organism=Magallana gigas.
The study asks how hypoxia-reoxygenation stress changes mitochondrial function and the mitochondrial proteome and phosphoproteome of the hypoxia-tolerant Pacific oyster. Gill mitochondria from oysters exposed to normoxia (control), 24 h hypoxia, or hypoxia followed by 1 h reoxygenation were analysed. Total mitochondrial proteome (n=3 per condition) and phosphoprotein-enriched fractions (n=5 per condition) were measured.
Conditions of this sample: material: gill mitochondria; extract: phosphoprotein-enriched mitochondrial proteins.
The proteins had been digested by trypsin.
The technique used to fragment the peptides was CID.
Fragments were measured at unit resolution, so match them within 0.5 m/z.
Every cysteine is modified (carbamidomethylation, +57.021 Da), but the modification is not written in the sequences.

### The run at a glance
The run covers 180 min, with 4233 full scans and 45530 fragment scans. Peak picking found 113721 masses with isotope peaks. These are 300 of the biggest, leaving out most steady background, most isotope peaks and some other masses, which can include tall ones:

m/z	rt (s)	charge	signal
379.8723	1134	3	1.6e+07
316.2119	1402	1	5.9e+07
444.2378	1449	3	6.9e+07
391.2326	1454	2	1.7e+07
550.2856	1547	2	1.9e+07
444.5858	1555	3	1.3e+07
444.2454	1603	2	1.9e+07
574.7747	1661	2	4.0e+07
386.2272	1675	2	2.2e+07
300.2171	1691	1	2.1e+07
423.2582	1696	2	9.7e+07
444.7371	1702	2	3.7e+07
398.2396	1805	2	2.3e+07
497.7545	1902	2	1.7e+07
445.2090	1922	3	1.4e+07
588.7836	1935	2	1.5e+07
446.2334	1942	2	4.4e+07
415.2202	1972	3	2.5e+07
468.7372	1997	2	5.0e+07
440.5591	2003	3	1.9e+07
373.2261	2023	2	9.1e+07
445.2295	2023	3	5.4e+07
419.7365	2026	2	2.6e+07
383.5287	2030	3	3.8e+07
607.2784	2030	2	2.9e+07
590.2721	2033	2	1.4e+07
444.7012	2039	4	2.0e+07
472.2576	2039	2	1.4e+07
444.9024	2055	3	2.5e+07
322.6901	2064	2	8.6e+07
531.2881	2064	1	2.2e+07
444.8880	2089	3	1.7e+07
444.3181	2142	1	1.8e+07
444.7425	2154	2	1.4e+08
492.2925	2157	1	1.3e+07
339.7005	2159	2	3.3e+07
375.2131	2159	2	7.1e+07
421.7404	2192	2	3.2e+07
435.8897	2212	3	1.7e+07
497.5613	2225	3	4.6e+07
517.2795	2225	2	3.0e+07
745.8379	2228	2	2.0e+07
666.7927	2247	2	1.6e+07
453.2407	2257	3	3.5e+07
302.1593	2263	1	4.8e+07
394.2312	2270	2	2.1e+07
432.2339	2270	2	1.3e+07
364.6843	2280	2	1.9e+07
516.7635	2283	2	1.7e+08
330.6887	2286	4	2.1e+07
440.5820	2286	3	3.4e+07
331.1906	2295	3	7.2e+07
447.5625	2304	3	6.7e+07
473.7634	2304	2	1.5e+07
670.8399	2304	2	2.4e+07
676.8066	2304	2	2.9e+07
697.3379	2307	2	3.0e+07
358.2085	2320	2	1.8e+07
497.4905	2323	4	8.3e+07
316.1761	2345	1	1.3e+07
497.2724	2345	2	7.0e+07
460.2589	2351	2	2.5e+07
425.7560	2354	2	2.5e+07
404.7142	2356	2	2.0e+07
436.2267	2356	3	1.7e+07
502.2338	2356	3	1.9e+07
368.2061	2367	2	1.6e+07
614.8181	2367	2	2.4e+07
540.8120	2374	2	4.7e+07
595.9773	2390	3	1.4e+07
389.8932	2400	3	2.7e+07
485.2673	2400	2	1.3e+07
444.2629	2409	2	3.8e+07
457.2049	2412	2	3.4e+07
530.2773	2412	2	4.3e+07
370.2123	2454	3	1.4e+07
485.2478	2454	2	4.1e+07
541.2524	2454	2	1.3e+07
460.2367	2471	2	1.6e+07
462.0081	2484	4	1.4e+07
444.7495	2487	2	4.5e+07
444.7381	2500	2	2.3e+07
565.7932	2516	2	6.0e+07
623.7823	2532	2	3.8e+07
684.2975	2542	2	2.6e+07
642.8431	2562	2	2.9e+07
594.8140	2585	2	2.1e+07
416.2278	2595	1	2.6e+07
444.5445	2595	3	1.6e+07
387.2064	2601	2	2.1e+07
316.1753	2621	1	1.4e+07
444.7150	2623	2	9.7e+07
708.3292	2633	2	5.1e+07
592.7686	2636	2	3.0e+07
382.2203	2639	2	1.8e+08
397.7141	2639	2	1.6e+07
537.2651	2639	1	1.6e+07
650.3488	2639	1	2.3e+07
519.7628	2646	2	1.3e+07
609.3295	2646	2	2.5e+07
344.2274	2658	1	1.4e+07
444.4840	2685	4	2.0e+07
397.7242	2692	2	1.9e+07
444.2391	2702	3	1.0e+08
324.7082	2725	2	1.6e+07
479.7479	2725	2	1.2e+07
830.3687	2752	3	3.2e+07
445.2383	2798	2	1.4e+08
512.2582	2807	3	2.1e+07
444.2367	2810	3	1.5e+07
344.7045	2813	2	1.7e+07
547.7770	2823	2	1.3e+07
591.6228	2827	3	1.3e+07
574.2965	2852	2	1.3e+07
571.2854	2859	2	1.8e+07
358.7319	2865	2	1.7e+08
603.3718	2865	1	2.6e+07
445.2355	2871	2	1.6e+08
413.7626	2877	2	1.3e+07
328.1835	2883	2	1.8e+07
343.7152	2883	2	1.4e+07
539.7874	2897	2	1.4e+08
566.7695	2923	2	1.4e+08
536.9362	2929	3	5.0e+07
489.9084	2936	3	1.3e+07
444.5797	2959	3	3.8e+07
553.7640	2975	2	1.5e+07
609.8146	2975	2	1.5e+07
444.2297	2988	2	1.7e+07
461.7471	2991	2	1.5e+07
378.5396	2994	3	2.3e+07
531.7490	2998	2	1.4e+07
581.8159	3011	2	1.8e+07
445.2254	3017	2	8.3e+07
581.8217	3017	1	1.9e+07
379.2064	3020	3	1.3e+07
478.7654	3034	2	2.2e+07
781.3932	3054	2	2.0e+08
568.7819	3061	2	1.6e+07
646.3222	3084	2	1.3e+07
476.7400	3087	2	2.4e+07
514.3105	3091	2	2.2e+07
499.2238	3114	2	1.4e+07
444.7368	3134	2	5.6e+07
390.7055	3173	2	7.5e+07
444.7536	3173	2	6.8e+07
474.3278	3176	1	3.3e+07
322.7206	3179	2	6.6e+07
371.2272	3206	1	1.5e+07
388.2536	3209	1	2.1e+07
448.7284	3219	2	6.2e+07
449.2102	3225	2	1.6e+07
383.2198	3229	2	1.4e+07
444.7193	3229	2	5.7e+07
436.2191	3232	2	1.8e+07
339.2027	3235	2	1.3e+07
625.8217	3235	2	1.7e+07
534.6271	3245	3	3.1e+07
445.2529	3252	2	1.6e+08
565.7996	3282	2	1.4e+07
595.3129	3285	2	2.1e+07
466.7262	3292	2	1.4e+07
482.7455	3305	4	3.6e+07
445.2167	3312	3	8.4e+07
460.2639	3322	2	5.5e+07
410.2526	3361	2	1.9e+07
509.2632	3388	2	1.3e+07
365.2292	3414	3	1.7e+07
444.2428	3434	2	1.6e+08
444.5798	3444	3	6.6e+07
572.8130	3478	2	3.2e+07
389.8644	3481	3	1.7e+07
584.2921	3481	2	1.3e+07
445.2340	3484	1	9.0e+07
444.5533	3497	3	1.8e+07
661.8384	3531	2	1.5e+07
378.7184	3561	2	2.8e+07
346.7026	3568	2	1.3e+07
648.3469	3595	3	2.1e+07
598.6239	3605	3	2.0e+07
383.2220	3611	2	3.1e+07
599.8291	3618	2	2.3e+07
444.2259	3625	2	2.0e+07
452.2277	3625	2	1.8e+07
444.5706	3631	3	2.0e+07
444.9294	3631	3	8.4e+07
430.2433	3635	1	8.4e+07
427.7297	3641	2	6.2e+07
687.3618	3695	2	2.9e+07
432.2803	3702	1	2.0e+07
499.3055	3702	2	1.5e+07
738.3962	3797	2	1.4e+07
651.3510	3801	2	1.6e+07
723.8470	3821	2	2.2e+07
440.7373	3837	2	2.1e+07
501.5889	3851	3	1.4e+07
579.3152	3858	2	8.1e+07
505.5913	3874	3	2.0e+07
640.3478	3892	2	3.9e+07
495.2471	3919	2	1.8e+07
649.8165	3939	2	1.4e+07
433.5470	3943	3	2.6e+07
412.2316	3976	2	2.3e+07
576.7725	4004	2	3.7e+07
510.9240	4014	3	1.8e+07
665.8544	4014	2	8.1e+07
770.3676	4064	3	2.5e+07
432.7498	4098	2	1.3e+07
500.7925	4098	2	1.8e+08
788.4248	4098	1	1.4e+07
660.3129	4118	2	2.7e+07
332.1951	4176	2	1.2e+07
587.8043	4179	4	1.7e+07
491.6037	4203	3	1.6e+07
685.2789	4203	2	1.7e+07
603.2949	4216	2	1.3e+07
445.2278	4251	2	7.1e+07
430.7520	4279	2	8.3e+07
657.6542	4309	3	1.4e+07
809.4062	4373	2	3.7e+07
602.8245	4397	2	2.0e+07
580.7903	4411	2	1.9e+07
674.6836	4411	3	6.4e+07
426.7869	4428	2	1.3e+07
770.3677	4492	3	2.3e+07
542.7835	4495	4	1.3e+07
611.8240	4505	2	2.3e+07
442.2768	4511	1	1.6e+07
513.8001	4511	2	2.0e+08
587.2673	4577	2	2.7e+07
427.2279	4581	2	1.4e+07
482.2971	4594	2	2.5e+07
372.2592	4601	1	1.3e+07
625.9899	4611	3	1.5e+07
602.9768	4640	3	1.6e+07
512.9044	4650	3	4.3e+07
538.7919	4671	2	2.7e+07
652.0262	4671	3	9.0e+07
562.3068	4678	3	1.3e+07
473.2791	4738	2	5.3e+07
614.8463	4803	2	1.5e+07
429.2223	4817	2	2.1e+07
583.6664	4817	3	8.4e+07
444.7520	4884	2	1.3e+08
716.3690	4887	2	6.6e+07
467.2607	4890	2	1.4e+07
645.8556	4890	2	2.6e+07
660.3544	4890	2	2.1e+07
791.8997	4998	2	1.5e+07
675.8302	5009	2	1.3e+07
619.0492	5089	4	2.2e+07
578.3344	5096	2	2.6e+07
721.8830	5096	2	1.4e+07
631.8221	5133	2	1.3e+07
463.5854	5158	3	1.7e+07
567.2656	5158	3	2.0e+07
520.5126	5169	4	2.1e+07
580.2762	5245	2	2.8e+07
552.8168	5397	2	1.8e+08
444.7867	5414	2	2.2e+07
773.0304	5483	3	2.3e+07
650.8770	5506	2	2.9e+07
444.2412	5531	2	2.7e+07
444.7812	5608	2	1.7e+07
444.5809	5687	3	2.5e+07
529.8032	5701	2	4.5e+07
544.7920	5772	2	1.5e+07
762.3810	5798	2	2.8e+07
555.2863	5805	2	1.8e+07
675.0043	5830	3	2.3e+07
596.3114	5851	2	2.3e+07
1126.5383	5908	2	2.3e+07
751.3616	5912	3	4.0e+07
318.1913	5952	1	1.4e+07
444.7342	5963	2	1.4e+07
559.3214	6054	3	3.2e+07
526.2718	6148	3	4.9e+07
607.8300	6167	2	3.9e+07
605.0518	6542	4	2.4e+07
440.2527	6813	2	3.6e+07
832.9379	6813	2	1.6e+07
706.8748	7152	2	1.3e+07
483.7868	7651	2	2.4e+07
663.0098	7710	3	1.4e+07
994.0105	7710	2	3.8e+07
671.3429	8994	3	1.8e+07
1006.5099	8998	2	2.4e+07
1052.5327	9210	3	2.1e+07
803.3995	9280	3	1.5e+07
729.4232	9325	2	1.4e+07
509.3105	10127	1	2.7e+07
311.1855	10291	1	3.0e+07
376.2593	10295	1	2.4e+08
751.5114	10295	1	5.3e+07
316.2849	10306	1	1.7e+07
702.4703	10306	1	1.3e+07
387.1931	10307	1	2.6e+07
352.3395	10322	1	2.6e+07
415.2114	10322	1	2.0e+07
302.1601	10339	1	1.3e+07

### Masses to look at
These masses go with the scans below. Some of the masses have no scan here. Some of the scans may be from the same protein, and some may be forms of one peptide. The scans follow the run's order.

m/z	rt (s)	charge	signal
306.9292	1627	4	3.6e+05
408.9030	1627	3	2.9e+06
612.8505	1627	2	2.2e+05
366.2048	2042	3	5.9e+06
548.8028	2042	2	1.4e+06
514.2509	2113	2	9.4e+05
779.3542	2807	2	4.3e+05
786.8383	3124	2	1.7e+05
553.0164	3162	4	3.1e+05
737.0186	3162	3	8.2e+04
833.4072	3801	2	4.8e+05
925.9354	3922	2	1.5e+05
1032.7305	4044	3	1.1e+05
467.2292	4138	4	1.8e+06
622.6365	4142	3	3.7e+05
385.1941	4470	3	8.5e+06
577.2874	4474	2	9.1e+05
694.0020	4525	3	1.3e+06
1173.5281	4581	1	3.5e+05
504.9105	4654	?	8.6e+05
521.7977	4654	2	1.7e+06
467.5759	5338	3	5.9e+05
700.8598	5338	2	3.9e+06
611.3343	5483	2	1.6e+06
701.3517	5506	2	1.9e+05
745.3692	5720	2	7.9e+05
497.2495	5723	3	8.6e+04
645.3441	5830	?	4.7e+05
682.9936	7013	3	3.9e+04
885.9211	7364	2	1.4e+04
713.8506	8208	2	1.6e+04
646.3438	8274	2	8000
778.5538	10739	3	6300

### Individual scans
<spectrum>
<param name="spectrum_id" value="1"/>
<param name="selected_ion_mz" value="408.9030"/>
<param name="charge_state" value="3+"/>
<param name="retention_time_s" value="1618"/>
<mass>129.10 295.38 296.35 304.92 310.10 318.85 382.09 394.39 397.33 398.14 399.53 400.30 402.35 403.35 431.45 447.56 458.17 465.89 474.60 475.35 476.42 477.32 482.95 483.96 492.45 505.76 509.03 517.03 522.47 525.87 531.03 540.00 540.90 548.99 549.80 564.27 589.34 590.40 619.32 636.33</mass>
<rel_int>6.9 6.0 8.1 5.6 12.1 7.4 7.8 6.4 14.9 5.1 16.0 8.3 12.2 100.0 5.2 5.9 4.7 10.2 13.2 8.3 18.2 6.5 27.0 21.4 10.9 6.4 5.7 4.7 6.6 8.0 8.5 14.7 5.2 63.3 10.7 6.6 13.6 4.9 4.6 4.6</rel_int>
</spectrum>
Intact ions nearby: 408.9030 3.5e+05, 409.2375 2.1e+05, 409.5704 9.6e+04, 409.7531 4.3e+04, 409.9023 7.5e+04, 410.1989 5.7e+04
Proposed peptide: KIQEHLESLK
Posterior probability: 0.99
Fragment assignments:
- y1-18, 129.10
- y5^2, 295.38
- b5^2, 318.85
- y4-18, 458.17
- y4, 476.42
- y4 M+1, 477.32
- y8^2, 492.45
- b9-18^2, 531.03
- b9^2 or y9-18^2, 540.00
- y9^2, 548.99
- y5, 589.34
- y5 M+1, 590.40
- b5-17, 619.32
- b5, 636.33

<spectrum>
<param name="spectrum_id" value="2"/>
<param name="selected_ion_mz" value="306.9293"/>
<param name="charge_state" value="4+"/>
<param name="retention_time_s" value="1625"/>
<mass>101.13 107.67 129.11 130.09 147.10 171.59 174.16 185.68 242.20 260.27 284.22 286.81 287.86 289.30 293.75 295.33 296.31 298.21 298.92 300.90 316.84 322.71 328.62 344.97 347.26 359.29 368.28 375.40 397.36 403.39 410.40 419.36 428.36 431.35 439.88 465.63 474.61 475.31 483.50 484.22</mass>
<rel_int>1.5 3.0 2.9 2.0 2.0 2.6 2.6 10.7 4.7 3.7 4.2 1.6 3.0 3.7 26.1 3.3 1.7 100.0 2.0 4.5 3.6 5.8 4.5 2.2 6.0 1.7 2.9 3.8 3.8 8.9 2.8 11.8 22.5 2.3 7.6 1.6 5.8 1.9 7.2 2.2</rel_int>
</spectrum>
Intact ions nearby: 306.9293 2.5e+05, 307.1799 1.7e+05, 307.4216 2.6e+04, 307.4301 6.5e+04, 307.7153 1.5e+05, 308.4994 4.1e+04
Proposed peptide: KIQEHLESLK
Posterior probability: 0.98
Fragment assignments:
- b3^2, 185.68
- y2, 260.27
- b7^3, 293.75
- y5^2, 295.33
- y3, 347.26
- y7-18^2, 419.36
- y7^2, 428.36
- b7^2, 439.88

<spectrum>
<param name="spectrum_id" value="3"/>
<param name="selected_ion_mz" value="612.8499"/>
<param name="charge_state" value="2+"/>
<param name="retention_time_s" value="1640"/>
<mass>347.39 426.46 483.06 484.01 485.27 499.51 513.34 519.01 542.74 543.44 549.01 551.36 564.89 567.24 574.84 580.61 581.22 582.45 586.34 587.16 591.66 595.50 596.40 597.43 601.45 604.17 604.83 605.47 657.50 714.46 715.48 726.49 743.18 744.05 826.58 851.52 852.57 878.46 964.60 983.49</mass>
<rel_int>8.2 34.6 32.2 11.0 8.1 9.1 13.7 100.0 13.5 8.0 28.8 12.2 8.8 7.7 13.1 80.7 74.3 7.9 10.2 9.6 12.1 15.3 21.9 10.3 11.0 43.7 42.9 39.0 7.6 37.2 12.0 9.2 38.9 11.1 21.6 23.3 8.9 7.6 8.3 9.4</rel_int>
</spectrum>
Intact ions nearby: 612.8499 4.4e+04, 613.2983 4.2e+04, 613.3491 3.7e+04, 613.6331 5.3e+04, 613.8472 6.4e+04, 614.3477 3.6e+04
Proposed peptide: KIQEHLESLK
Posterior probability: 0.90
Fragment assignments:
- y3, 347.39
- b4, 499.51
- y9^2, 549.01
- precursor-18^2, 604.17
- precursor-17^2, 604.83
- y6, 726.49
- b7, 878.46
- y8, 983.49

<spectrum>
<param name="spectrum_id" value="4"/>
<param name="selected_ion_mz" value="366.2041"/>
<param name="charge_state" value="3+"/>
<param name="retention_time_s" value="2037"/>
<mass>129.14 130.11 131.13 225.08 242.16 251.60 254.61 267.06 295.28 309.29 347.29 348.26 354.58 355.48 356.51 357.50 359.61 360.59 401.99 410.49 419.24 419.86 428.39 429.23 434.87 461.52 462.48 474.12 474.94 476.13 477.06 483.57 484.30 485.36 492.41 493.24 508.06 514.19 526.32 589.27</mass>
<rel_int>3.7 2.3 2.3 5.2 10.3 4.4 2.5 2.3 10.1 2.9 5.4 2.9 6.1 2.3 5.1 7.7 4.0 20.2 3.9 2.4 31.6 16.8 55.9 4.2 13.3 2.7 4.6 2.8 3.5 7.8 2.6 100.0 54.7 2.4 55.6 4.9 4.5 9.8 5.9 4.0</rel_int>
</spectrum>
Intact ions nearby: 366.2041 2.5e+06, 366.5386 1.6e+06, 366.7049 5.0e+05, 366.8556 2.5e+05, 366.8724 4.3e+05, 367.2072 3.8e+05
Compared with scan 1, the neutral mass is about 128.10 Da lighter. The peaks in common include scan 1's y4, y5, y5^2 and y8^2. Moved by the same mass, divided by the ion's charge: scan 1's b5 to 508.06 (b4 here), b5^2 to 254.61 (b4^2 here).
Proposed peptide: IQEHLESLK
Posterior probability: 0.99
Fragment assignments:
- b2-17, 225.08
- b2 or y2-18, 242.16
- b4^2, 254.61
- y5^2, 295.28
- y3, 347.29
- b7^2, 419.24
- y7^2, 428.39
- y4, 476.13
- y4 M+1, 477.06
- y8^2, 492.41
- b4, 508.06
- y5, 589.27

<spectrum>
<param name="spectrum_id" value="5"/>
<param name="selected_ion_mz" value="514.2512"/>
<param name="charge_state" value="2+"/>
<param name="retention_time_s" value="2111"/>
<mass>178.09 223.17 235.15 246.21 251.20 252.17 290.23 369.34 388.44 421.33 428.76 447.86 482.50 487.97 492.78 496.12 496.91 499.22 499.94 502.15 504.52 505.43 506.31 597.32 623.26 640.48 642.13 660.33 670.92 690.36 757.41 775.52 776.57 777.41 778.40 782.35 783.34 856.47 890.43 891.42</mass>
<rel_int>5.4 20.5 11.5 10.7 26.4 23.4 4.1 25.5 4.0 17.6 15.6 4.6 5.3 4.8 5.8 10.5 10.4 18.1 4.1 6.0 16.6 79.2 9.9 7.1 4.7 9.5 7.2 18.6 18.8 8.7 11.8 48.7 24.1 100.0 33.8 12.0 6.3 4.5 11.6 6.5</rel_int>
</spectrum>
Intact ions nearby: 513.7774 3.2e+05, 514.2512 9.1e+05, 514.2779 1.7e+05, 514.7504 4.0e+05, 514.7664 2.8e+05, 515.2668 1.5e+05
Proposed peptide: HISWEEAR
Posterior probability: 0.99
Fragment assignments:
- a2, 223.17
- y2, 246.21
- b2, 251.20
- precursor-18^2, 505.43
- y5, 690.36
- y6, 777.41
- y6 M+1, 778.40
- b6, 782.35
- b6 M+1, 783.34
- y7, 890.43
- y7 M+1, 891.42

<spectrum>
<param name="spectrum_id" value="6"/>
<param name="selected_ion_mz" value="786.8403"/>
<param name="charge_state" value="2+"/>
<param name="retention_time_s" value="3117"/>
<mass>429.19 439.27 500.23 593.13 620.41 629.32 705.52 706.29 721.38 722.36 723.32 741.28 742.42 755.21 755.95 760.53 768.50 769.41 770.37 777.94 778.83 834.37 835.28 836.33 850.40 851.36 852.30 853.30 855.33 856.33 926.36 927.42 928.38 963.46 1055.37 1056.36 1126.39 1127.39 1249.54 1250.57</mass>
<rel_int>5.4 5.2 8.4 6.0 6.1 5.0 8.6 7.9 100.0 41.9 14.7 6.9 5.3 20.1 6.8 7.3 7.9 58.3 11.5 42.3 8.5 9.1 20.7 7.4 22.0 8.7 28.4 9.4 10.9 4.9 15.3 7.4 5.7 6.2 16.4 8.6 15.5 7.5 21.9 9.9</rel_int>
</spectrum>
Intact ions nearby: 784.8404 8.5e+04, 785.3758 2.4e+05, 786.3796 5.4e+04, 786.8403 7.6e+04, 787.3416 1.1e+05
Proposed peptide: EGFIAEANNM[Oxidation]M[Oxidation]EGK
Posterior probability: 0.99
Fragment assignments:
- b4-18, 429.19
- b5-18, 500.23
- y11^2, 620.41
- b6-18, 629.32
- y6, 741.28
- precursor-18^2, 777.94
- y7, 855.33
- y7 M+1, 856.33
- y8, 926.36
- y8 M+1, 927.42
- y9, 1055.37
- y9 M+1, 1056.36
- y10, 1126.39
- y10 M+1, 1127.39

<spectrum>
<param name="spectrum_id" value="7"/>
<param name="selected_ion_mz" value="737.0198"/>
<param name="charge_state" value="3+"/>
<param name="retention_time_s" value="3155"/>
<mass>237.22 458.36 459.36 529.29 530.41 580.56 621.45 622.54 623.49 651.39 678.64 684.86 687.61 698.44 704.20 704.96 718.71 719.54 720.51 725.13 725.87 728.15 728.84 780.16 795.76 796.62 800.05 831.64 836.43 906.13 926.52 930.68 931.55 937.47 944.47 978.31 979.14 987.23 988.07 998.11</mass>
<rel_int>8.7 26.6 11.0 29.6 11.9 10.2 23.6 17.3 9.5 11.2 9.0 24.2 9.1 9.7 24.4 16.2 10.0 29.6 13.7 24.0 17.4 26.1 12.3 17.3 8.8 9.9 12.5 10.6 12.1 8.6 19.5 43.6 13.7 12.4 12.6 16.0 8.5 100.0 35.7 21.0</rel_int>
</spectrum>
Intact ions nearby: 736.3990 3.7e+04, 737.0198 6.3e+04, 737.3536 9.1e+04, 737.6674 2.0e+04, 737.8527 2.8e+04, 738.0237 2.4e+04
Proposed peptide: VHLTCGPEHQLTNAYEPSR
Posterior probability: 0.90
Fragment assignments:
- b2, 237.22
- b10^2, 580.56
- y5, 651.39
- b12^2, 687.61
- y18^3 or y6-18, 704.20
- b14^2, 780.16
- y14^2, 800.05
- y7, 836.43
- y16^2, 930.68
- y8, 937.47
- y17^2, 987.23

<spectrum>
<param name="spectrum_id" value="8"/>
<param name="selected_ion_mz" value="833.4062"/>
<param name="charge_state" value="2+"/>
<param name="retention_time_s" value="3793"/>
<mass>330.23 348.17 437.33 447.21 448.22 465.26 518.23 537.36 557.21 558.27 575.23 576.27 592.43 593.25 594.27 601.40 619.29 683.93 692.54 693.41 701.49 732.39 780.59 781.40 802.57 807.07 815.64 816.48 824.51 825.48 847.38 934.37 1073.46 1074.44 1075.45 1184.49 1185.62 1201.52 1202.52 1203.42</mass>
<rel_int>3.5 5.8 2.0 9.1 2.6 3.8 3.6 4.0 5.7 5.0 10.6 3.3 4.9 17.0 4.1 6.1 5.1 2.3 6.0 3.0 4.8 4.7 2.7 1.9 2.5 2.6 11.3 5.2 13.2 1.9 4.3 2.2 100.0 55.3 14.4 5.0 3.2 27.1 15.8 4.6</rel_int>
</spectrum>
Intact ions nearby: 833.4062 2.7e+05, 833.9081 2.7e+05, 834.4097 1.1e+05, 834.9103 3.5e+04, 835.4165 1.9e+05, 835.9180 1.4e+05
Proposed peptide: YTTVQPEDLTNQTR
Posterior probability: 0.99
Fragment assignments:
- b3-18, 348.17
- b4-18, 447.21
- b4, 465.26
- y4, 518.23
- y9^2, 537.36
- b5-18, 575.23
- b5, 593.25
- b5 M+1, 594.27
- y5, 619.29
- y12^2, 701.49
- y6, 732.39
- precursor-18^2, 824.51
- y7, 847.38
- b8, 934.37
- y9, 1073.46
- y9 M+1, 1074.44
- y10-17, 1184.49
- y10-17 M+1, 1185.62
- y10, 1201.52
- y10 M+1, 1202.52

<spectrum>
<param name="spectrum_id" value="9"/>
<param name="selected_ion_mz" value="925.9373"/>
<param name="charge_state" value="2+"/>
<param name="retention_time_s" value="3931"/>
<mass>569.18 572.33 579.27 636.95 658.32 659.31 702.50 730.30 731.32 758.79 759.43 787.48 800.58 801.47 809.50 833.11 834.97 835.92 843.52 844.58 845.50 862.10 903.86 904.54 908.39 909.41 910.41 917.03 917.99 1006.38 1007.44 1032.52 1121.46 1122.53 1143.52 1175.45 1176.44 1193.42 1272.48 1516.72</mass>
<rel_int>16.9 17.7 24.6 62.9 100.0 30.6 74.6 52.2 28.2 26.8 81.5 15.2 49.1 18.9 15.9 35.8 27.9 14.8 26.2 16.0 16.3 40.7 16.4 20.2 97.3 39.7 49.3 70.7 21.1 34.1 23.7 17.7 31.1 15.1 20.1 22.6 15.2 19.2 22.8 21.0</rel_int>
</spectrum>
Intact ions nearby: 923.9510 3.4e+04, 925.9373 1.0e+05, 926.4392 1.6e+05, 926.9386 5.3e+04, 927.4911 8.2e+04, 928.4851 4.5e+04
Proposed peptide: SVCQDTQCLTPATELK
Posterior probability: 0.90
Fragment assignments:
- b5-18, 572.33
- y6, 658.32
- y6 M+1, 659.31
- y7, 759.43
- y14^2, 833.11
- precursor-18^2, 917.03
- y9, 1032.52
- y10-17, 1143.52
- b10-18, 1175.45
- b10, 1193.42
- b11-18, 1272.48

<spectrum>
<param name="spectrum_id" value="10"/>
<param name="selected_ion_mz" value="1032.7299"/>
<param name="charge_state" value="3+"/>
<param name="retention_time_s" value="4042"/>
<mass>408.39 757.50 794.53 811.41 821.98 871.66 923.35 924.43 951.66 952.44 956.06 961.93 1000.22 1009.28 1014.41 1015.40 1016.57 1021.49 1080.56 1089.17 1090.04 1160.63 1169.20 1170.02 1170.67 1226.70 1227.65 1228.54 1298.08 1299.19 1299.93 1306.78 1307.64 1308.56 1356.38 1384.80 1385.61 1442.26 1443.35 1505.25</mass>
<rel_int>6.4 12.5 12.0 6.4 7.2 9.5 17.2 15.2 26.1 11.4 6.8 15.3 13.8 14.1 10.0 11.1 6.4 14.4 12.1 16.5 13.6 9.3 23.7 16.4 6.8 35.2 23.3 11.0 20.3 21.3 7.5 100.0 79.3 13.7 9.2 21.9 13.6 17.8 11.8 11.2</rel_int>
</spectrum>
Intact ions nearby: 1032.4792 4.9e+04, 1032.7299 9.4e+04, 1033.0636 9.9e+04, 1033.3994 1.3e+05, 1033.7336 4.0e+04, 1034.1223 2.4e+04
Proposed peptide: VNDGVCDCCDGSDEYEGKIECVNNCK
Posterior probability: 0.99
Fragment assignments:
- y12^2, 757.50
- y6, 794.53
- y13^2, 821.98
- y21^3, 871.66
- y15^2 or y7, 923.35
- y16^2, 951.66
- y24-18^3, 956.06
- y24^3, 961.93
- y17^2, 1009.28
- b9, 1080.56
- y18^2, 1089.17
- y19^2, 1169.20
- y20^2, 1226.70
- y21^2, 1306.78
- y22^2, 1356.38
- y23^2, 1384.80
- y24^2, 1442.26

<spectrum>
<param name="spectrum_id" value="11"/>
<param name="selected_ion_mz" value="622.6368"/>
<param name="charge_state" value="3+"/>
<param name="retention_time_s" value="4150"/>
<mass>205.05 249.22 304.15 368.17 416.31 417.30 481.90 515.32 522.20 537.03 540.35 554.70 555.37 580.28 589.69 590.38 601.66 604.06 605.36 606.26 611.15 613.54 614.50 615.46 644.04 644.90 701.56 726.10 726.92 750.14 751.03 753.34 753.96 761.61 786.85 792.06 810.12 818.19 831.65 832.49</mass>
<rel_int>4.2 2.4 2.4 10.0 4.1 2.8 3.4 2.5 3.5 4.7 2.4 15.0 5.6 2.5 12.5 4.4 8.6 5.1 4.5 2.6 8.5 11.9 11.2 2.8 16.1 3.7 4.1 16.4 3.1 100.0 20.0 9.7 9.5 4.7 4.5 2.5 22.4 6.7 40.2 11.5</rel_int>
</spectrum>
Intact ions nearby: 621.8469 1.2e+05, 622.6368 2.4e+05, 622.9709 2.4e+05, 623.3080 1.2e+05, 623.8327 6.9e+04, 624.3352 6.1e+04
Proposed peptide: GM[Oxidation]YPDPARPDIDLRPH
Posterior probability: 0.99
Fragment assignments:
- b2, 205.05
- b3, 368.17
- y8^2, 481.90
- y4, 522.20
- y14^3, 554.70
- b5, 580.28
- y11^2, 644.04
- y12^2, 701.56
- y13^2, 750.14
- y14^2, 831.65

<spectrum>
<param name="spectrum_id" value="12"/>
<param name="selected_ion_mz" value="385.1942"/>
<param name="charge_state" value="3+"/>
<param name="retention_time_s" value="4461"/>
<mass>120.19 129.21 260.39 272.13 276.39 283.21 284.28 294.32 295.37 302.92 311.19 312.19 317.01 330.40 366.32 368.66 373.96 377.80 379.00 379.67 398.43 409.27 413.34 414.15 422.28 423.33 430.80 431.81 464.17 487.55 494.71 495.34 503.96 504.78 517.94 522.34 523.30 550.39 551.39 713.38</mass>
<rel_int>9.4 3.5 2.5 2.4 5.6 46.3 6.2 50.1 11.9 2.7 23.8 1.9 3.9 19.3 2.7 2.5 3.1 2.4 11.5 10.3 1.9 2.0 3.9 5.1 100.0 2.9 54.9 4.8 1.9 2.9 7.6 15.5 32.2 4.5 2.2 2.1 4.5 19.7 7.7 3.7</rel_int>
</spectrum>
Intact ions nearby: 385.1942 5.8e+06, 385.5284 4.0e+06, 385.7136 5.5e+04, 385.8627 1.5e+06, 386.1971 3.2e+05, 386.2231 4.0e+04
Proposed peptide: FYSPHIDFK
Posterior probability: 0.99
Fragment assignments:
- Imm-F, 120.19
- y1-18, 129.21
- a2, 283.21
- y2, 294.32
- b2, 311.19
- b5^2, 317.01
- y5^2, 330.40
- y6^2, 379.00
- precursor-18^3, 379.67
- y3, 409.27
- y7^2, 422.28
- b7^2, 430.80
- b4, 495.34
- y8^2, 503.96
- y4, 522.34

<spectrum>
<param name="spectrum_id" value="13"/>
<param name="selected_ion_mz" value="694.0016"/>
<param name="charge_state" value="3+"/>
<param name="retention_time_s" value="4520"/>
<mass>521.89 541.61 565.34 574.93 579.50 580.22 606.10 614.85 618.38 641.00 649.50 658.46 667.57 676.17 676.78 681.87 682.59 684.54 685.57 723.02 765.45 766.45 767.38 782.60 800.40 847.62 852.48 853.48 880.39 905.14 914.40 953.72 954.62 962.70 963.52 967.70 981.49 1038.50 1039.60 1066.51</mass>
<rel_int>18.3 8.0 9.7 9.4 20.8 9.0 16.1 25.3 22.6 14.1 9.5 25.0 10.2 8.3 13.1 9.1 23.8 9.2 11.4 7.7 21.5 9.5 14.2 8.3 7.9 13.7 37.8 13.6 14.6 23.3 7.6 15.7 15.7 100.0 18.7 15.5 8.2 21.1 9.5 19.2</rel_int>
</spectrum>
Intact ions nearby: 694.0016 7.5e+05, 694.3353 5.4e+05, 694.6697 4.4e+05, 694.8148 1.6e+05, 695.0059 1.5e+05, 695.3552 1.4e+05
Proposed peptide: GVDDGERANQGESFTISGIK
Posterior probability: 0.99
Fragment assignments:
- b10^2, 521.89
- b12^2, 614.85
- y6, 618.38
- y12^2, 641.00
- b13^2, 658.46
- b14-18^2, 723.02
- y7, 765.45
- y7 M+1, 766.45
- b15^2, 782.60
- b8, 800.40
- y16^2, 847.62
- y8, 852.48
- y8 M+1, 853.48
- y17^2, 905.14
- b9, 914.40
- y18^2, 962.70
- b19^2, 967.70
- y9, 981.49
- y10, 1038.50
- y10 M+1, 1039.60

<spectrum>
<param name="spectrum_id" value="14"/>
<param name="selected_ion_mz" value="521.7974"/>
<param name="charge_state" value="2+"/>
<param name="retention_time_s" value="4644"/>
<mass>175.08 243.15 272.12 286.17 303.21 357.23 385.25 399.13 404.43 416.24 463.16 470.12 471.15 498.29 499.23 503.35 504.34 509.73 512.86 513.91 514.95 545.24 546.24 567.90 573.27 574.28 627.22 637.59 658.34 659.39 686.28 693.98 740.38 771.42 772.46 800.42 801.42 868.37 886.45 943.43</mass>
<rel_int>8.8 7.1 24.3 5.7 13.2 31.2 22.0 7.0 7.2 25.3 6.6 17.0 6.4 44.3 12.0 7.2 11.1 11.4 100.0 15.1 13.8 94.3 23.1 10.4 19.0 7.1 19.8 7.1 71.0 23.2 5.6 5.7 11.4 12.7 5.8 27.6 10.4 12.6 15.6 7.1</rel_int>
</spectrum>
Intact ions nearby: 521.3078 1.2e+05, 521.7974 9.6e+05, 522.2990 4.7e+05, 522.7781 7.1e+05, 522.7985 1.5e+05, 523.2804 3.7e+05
Proposed peptide: VGDLLEIQR
Posterior probability: 0.99
Fragment assignments:
- y1, 175.08
- b3, 272.12
- y2-17, 286.17
- y2, 303.21
- b4, 385.25
- y3-17, 399.13
- y3, 416.24
- y8-18^2, 463.16
- b5, 498.29
- b5 M+1, 499.23
- precursor-18^2, 512.86
- y4, 545.24
- y4 M+1, 546.24
- b6, 627.22
- y5, 658.34
- y5 M+1, 659.39
- b7, 740.38
- y6, 771.42
- y6 M+1, 772.46
- b8, 868.37
- y7, 886.45
- y8, 943.43

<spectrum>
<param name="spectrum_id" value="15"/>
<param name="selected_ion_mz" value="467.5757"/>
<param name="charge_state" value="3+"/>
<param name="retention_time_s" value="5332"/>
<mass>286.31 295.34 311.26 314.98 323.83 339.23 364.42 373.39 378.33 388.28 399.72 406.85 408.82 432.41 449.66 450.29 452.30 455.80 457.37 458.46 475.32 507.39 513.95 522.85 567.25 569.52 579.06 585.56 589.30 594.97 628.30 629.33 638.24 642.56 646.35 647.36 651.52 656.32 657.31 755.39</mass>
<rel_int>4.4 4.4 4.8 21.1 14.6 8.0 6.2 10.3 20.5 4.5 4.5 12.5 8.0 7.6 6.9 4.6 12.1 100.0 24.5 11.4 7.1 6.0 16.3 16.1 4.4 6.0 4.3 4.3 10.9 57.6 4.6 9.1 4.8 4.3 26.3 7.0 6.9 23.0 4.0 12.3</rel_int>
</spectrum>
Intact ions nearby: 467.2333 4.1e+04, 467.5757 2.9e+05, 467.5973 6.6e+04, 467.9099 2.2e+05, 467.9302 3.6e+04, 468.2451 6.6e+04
Proposed peptide: ENILDAVGNSNVR
Posterior probability: 0.99
Fragment assignments:
- y6^2, 323.83
- b3-18, 339.23
- y7^2, 373.39
- b7^2, 378.33
- y3, 388.28
- b8^2, 406.85
- y8^2, 408.82
- b4-18, 452.30
- y9-18^2 or y4-18, 457.37
- y4, 475.32
- b10^2, 507.39
- y10-18^2, 513.95
- y10^2, 522.85
- b5-18, 567.25
- y5, 589.30
- y6-17, 629.33
- y6, 646.35
- y6 M+1, 647.36
- b6, 656.32
- b6 M+1, 657.31
- b7, 755.39

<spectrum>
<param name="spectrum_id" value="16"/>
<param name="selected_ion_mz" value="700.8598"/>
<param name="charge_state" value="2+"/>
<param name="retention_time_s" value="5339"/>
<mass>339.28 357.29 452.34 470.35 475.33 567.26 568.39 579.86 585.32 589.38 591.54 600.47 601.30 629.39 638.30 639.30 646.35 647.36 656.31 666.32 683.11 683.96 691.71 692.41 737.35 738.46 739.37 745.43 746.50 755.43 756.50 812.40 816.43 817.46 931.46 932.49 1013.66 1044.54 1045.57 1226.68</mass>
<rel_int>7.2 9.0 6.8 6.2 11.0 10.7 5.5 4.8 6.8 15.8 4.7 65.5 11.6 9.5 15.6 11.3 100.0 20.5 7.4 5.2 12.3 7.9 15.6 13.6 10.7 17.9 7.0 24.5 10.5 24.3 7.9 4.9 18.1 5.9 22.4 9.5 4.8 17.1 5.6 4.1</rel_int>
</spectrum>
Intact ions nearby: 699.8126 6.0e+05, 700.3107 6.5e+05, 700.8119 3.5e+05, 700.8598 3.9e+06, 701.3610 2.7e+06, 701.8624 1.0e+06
The same neutral mass as scan 15, at another charge and at about the same time. Recurring here: that scan's b6, b7, y4, y5 and y6.
Proposed peptide: ENILDAVGNSNVR
Posterior probability: 0.99
Fragment assignments:
- b3-18, 339.28
- b3, 357.29
- b4-18, 452.34
- b4, 470.35
- y4, 475.33
- b5-18, 567.26
- b5, 585.32
- y5, 589.38
- y6-17, 629.39
- b6-18, 638.30
- y6, 646.35
- y6 M+1, 647.36
- b6, 656.31
- precursor-18^2, 691.71
- b7-18, 737.35
- b7-17, 738.46
- b7-17 M+1, 739.37
- y7, 745.43
- y7 M+1, 746.50
- b7, 755.43
- b7 M+1, 756.50
- b8, 812.40
- y8, 816.43
- y8 M+1, 817.46
- y9, 931.46
- y9 M+1, 932.49
- b10, 1013.66
- y10, 1044.54
- y10 M+1, 1045.57
- b12, 1226.68

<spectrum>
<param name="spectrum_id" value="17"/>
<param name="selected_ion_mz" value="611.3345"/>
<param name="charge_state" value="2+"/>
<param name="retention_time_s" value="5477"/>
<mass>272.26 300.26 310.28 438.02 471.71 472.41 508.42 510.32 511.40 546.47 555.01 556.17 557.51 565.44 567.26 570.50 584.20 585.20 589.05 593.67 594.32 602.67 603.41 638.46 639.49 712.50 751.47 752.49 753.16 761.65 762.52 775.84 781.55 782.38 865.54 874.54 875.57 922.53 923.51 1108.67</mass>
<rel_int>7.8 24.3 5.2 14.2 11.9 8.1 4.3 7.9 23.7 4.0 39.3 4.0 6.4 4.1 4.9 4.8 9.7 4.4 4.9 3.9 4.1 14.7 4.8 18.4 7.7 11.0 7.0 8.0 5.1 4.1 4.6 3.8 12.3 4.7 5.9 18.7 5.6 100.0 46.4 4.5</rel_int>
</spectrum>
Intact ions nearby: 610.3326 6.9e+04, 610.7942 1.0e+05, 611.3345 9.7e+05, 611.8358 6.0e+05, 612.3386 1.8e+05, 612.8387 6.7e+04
Proposed peptide: IWGNIQSIYK
Posterior probability: 0.99
Fragment assignments:
- a2, 272.26
- b2, 300.26
- y2, 310.28
- y4, 510.32
- y9^2, 555.01
- precursor-18^2, 602.67
- y5, 638.46
- y5 M+1, 639.49
- b6, 712.50
- y6, 751.47
- b7-18, 781.55
- y7, 865.54
- y8, 922.53
- y8 M+1, 923.51
- y9, 1108.67

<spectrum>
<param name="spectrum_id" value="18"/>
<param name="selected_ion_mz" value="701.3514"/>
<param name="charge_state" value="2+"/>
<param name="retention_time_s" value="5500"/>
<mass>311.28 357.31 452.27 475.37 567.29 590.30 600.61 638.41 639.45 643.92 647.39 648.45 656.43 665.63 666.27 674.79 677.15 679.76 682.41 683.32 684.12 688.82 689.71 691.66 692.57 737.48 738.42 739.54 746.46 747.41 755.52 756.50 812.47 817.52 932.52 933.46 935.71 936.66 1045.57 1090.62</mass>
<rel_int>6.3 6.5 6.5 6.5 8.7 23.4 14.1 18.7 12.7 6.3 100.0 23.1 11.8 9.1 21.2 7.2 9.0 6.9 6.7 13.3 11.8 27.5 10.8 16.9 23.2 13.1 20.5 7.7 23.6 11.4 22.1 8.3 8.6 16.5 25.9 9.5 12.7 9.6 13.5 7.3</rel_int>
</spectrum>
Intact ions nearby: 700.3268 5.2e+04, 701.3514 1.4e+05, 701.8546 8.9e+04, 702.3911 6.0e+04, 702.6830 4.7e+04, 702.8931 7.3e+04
Compared with scan 15, this peptide measures about 0.98 Da heavier. Recurring here: scan 15's b6, b7 and y4.
Proposed peptide: ENILDAVGN[Deamidated]SNVR
Posterior probability: 0.85
Could also be: ENILDAVGNSN[Deamidated]VR 0.15
These differ only in where the modification sits.
Fragment assignments (first sequence):
- b3, 357.31
- b4-18, 452.27
- y4, 475.37
- b5-18, 567.29
- y5, 590.30
- b6-18, 638.41
- y6, 647.39
- y6 M+1, 648.45
- b6, 656.43
- precursor-18^2, 692.57
- b7-18, 737.48
- b7-17, 738.42
- b7-17 M+1, 739.54
- y7, 746.46
- y7 M+1, 747.41
- b7, 755.52
- b7 M+1, 756.50
- b8, 812.47
- y8, 817.52
- y9, 932.52
- y9 M+1, 933.46
- y10, 1045.57

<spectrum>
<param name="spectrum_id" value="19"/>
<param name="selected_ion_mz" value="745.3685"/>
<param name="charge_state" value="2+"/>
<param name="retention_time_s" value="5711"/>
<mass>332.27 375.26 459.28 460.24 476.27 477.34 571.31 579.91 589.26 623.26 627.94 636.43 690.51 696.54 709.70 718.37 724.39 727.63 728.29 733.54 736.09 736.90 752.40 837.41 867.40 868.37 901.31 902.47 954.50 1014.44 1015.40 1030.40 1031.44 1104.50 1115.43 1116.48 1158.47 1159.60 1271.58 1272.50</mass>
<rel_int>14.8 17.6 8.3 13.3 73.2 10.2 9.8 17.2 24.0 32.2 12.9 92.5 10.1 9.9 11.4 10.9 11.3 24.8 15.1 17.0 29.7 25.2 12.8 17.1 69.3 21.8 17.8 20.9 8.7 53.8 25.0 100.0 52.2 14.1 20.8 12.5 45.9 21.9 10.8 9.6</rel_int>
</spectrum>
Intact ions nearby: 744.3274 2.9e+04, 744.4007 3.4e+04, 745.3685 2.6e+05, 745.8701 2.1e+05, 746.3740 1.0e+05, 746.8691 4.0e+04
Proposed peptide: AFLQYDYITNNK
Posterior probability: 0.99
Fragment assignments:
- b3, 332.27
- y3, 375.26
- b4, 460.24
- y4, 476.27
- y4 M+1, 477.34
- y9^2, 579.91
- y5, 589.26
- b5, 623.26
- y10^2, 636.43
- y11^2, 709.70
- y6, 752.40
- y7, 867.40
- y7 M+1, 868.37
- b7, 901.31
- b8, 1014.44
- b8 M+1, 1015.40
- y8, 1030.40
- y8 M+1, 1031.44
- b9, 1115.43
- b9 M+1, 1116.48
- y9, 1158.47
- y9 M+1, 1159.60
- y10, 1271.58
- y10 M+1, 1272.50

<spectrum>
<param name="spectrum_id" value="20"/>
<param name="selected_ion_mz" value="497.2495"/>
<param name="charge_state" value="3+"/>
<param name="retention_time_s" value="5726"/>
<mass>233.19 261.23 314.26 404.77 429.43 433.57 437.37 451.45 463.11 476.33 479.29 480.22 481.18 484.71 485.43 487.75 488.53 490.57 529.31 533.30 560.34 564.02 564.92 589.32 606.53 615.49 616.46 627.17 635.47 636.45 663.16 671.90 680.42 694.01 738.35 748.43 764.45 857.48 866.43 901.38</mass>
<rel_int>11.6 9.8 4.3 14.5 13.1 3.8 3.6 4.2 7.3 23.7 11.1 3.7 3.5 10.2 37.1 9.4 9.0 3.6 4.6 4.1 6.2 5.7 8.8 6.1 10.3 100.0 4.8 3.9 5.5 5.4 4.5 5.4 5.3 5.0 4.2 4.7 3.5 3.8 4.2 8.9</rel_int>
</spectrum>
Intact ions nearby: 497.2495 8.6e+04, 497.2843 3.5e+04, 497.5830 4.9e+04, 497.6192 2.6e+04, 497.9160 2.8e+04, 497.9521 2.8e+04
Same neutral mass as scan 19, in a different charge state and at about the same time. Recurring here: scan 19's b7, y4 and y5.
Proposed peptide: AFLQYDYITNNK
Posterior probability: 0.90
Fragment assignments:
- y2, 261.23
- b3-18, 314.26
- b7^2, 451.45
- y4, 476.33
- y5, 589.32
- b10-18^2, 606.53
- b10^2, 615.49
- b6, 738.35
- b7, 901.38

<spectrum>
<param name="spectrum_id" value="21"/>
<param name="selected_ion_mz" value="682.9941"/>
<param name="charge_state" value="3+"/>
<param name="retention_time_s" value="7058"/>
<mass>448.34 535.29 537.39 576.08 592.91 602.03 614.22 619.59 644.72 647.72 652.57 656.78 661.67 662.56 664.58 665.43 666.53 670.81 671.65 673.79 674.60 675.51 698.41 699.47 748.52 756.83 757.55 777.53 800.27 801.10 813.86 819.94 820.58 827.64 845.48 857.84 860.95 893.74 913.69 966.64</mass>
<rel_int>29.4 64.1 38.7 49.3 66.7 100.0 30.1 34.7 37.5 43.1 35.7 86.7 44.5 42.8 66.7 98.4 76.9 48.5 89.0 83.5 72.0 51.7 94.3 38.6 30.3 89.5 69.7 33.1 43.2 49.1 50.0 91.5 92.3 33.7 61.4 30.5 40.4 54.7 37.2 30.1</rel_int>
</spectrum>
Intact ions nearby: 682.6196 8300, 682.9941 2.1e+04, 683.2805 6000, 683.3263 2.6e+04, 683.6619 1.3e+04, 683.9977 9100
Proposed peptide: WSFRPAGLASEFYSADSR
Posterior probability: 0.90
Fragment assignments:
- y4, 448.34
- y5, 535.29
- b10^2, 537.39
- b11^2, 602.03
- y6, 698.41
- y6 M+1, 699.47
- y15^2, 813.86
- y7, 845.48
- b16^2, 893.74

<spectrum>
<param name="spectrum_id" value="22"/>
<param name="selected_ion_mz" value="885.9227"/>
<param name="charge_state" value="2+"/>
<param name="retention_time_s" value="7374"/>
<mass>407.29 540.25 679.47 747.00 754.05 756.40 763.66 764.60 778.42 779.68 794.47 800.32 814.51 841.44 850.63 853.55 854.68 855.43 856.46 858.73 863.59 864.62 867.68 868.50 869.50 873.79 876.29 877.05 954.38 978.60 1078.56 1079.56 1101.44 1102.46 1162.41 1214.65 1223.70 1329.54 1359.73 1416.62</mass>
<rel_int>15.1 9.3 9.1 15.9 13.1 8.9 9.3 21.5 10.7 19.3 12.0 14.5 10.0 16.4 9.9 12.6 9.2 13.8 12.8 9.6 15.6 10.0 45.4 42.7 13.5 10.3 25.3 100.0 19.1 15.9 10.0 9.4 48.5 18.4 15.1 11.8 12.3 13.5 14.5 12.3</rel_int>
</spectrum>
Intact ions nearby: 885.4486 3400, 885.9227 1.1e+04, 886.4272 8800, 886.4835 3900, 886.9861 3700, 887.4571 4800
Proposed peptide: QLLSDIFCDGSQPYK
Posterior probability: 0.99
Fragment assignments:
- y3, 407.29
- b5-17, 540.25
- y6, 679.47
- y7, 794.47
- b7-17, 800.32
- precursor-18^2, 877.05
- y8, 954.38
- y9, 1101.44
- y9 M+1, 1102.46
- y10, 1214.65
- y11, 1329.54
- y12, 1416.62

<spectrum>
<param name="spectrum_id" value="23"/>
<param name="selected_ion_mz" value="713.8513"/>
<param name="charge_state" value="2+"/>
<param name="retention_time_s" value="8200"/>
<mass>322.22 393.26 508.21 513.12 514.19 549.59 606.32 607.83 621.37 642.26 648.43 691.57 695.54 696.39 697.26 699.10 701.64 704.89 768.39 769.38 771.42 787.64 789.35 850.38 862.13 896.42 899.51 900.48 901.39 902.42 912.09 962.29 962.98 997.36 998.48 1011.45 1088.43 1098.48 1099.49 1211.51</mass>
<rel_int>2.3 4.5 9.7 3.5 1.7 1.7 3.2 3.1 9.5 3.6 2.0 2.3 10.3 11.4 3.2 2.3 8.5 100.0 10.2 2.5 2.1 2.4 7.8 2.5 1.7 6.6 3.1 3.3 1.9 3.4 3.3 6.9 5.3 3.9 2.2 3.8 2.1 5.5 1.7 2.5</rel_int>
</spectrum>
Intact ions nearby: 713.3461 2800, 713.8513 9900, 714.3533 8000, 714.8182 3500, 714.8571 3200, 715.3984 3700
Proposed peptide: QSLSDQFLDAFR
Posterior probability: 0.99
Fragment assignments:
- y2, 322.22
- y3, 393.26
- y4, 508.21
- b5-18, 513.12
- y10^2, 606.32
- y5, 621.37
- b6-17, 642.26
- precursor-18^2, 704.89
- y6, 768.39
- y6 M+1, 769.38
- b7-17, 789.35
- y7, 896.42
- b8-17, 902.42
- y8, 1011.45
- b10-17, 1088.43
- y9, 1098.48
- y9 M+1, 1099.49
- y10, 1211.51

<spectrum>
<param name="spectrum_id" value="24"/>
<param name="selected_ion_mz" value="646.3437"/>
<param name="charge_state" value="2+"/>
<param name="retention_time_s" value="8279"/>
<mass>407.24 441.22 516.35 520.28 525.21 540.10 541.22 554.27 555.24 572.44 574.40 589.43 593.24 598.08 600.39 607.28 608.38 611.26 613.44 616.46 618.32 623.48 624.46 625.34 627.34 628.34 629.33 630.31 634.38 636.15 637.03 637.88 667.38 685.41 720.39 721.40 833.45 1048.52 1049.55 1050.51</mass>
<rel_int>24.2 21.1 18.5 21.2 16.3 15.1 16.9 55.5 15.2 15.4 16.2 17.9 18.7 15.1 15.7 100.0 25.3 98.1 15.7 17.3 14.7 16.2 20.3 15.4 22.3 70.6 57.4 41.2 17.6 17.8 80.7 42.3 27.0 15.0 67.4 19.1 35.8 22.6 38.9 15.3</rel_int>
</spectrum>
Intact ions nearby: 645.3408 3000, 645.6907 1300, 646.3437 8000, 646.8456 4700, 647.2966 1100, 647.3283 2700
Proposed peptide: ELSELLSIMEK
Posterior probability: 0.99
Fragment assignments:
- y3, 407.24
- b4-18, 441.22
- y4, 520.28
- y9^2, 525.21
- b5-18, 554.27
- b5-18 M+1, 555.24
- y5, 607.28
- y5 M+1, 608.38
- precursor-18^2, 637.03
- b6-18, 667.38
- b6, 685.41
- y6, 720.39
- y6 M+1, 721.40
- y7, 833.45
- y9, 1049.55
- y9 M+1, 1050.51

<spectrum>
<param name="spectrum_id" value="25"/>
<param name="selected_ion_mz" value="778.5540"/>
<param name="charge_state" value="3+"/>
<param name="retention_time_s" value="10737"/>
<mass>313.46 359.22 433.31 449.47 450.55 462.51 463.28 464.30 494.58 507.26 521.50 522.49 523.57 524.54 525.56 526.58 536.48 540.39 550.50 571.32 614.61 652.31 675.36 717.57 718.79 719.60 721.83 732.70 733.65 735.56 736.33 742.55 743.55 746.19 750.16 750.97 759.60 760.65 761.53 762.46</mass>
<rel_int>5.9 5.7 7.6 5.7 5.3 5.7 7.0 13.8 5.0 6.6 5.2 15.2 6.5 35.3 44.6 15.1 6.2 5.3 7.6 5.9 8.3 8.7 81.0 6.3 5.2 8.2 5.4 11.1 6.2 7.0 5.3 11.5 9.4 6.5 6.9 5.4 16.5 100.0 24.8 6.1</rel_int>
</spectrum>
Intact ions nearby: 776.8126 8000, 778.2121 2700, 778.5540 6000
Proposed peptide: no reliable match

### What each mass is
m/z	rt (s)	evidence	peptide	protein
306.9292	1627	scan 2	KIQEHLESLK	LRAT domain-containing protein (A0A8W8NW02)
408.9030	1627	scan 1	KIQEHLESLK	LRAT domain-containing protein (A0A8W8NW02)
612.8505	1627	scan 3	KIQEHLESLK	LRAT domain-containing protein (A0A8W8NW02)
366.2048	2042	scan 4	IQEHLESLK	LRAT domain-containing protein (A0A8W8NW02)
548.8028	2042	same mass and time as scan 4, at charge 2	IQEHLESLK	LRAT domain-containing protein (A0A8W8NW02)
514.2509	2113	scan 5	HISWEEAR	ER membrane protein complex subunit 2 (A0A8W8NKR1)
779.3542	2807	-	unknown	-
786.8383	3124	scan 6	EGFIAEANNM[Oxidation]M[Oxidation]EGK	Glucosidase 2 subunit beta (A0A8W8L0L3)
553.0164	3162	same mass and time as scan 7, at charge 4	VHLTCGPEHQLTNAYEPSR	Glucosidase 2 subunit beta (A0A8W8L0L3)
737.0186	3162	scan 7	VHLTCGPEHQLTNAYEPSR	Glucosidase 2 subunit beta (A0A8W8L0L3)
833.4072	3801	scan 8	YTTVQPEDLTNQTR	ER membrane protein complex subunit 2 (A0A8W8NKR1)
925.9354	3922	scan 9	SVCQDTQCLTPATELK	GPI transamidase component PIG-T (K1QEM4)
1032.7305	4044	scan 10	VNDGVCDCCDGSDEYEGKIECVNNCK	Glucosidase 2 subunit beta (A0A8W8L0L3)
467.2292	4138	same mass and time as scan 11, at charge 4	GM[Oxidation]YPDPARPDIDLRPH	NADH dehydrogenase [ubiquinone] 1 alpha subcomplex subunit 4 (A0A8W8ND54)
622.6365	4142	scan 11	GM[Oxidation]YPDPARPDIDLRPH	NADH dehydrogenase [ubiquinone] 1 alpha subcomplex subunit 4 (A0A8W8ND54)
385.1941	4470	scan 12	FYSPHIDFK	NADH dehydrogenase [ubiquinone] 1 alpha subcomplex subunit 4 (A0A8W8ND54)
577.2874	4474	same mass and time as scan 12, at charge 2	FYSPHIDFK	NADH dehydrogenase [ubiquinone] 1 alpha subcomplex subunit 4 (A0A8W8ND54)
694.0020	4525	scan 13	GVDDGERANQGESFTISGIK	LRAT domain-containing protein (A0A8W8NW02)
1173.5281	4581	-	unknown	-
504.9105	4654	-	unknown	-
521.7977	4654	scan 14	VGDLLEIQR	LRAT domain-containing protein (A0A8W8NW02)
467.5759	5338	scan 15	ENILDAVGNSNVR	LRAT domain-containing protein (A0A8W8NW02)
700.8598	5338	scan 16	ENILDAVGNSNVR	LRAT domain-containing protein (A0A8W8NW02)
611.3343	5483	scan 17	IWGNIQSIYK	Glucosidase 2 subunit beta (A0A8W8L0L3)
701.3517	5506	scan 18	ENILDAVGN[Deamidated]SNVR (site uncertain)	LRAT domain-containing protein (A0A8W8NW02)
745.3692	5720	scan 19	AFLQYDYITNNK	Protein NATD1 (A0A8W8M4A5)
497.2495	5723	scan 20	AFLQYDYITNNK	Protein NATD1 (A0A8W8M4A5)
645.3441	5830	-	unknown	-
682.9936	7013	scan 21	WSFRPAGLASEFYSADSR	GPI transamidase component PIG-T (K1QEM4)
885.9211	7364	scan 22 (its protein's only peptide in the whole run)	QLLSDIFCDGSQPYK	nicotinamidase (K1QBG5) (rests on one peptide)
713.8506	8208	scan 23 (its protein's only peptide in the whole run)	QSLSDQFLDAFR	Transmembrane protein 129 (K1PM91) (rests on one peptide)
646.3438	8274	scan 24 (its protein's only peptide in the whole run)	ELSELLSIMEK	Choline/ethanolamine kinase (K1Q0V5) (rests on one peptide)
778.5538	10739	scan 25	unknown	-

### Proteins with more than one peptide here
- Scans 1, 2, 3, 4, 13, 14, 15, 16 and 18: 5 peptides of LRAT domain-containing protein (A0A8W8NW02, Magallana gigas). These scans cover residues 29-47, 67-86 and 95-107 of its 117 residues.
- Scans 5 and 8: 2 peptides of ER membrane protein complex subunit 2 (A0A8W8NKR1, Magallana gigas). These scans cover residues 4-11 and 261-274 of its 292 residues.
- Scans 6, 7, 10 and 17: 4 peptides of Glucosidase 2 subunit beta (A0A8W8L0L3, Magallana gigas). These scans cover residues 99-124, 149-162, 279-288 and 503-521 of its 549 residues.
- Scans 9 and 21: 2 peptides of GPI transamidase component PIG-T (CGI_10007197, K1QEM4, Magallana gigas). These scans cover residues 111-128 and 183-198 of its 565 residues.
- Scans 11 and 12: 2 peptides of NADH dehydrogenase [ubiquinone] 1 alpha subcomplex subunit 4 (A0A8W8ND54, Magallana gigas). These scans cover residues 78-86 and 89-104 of its 104 residues.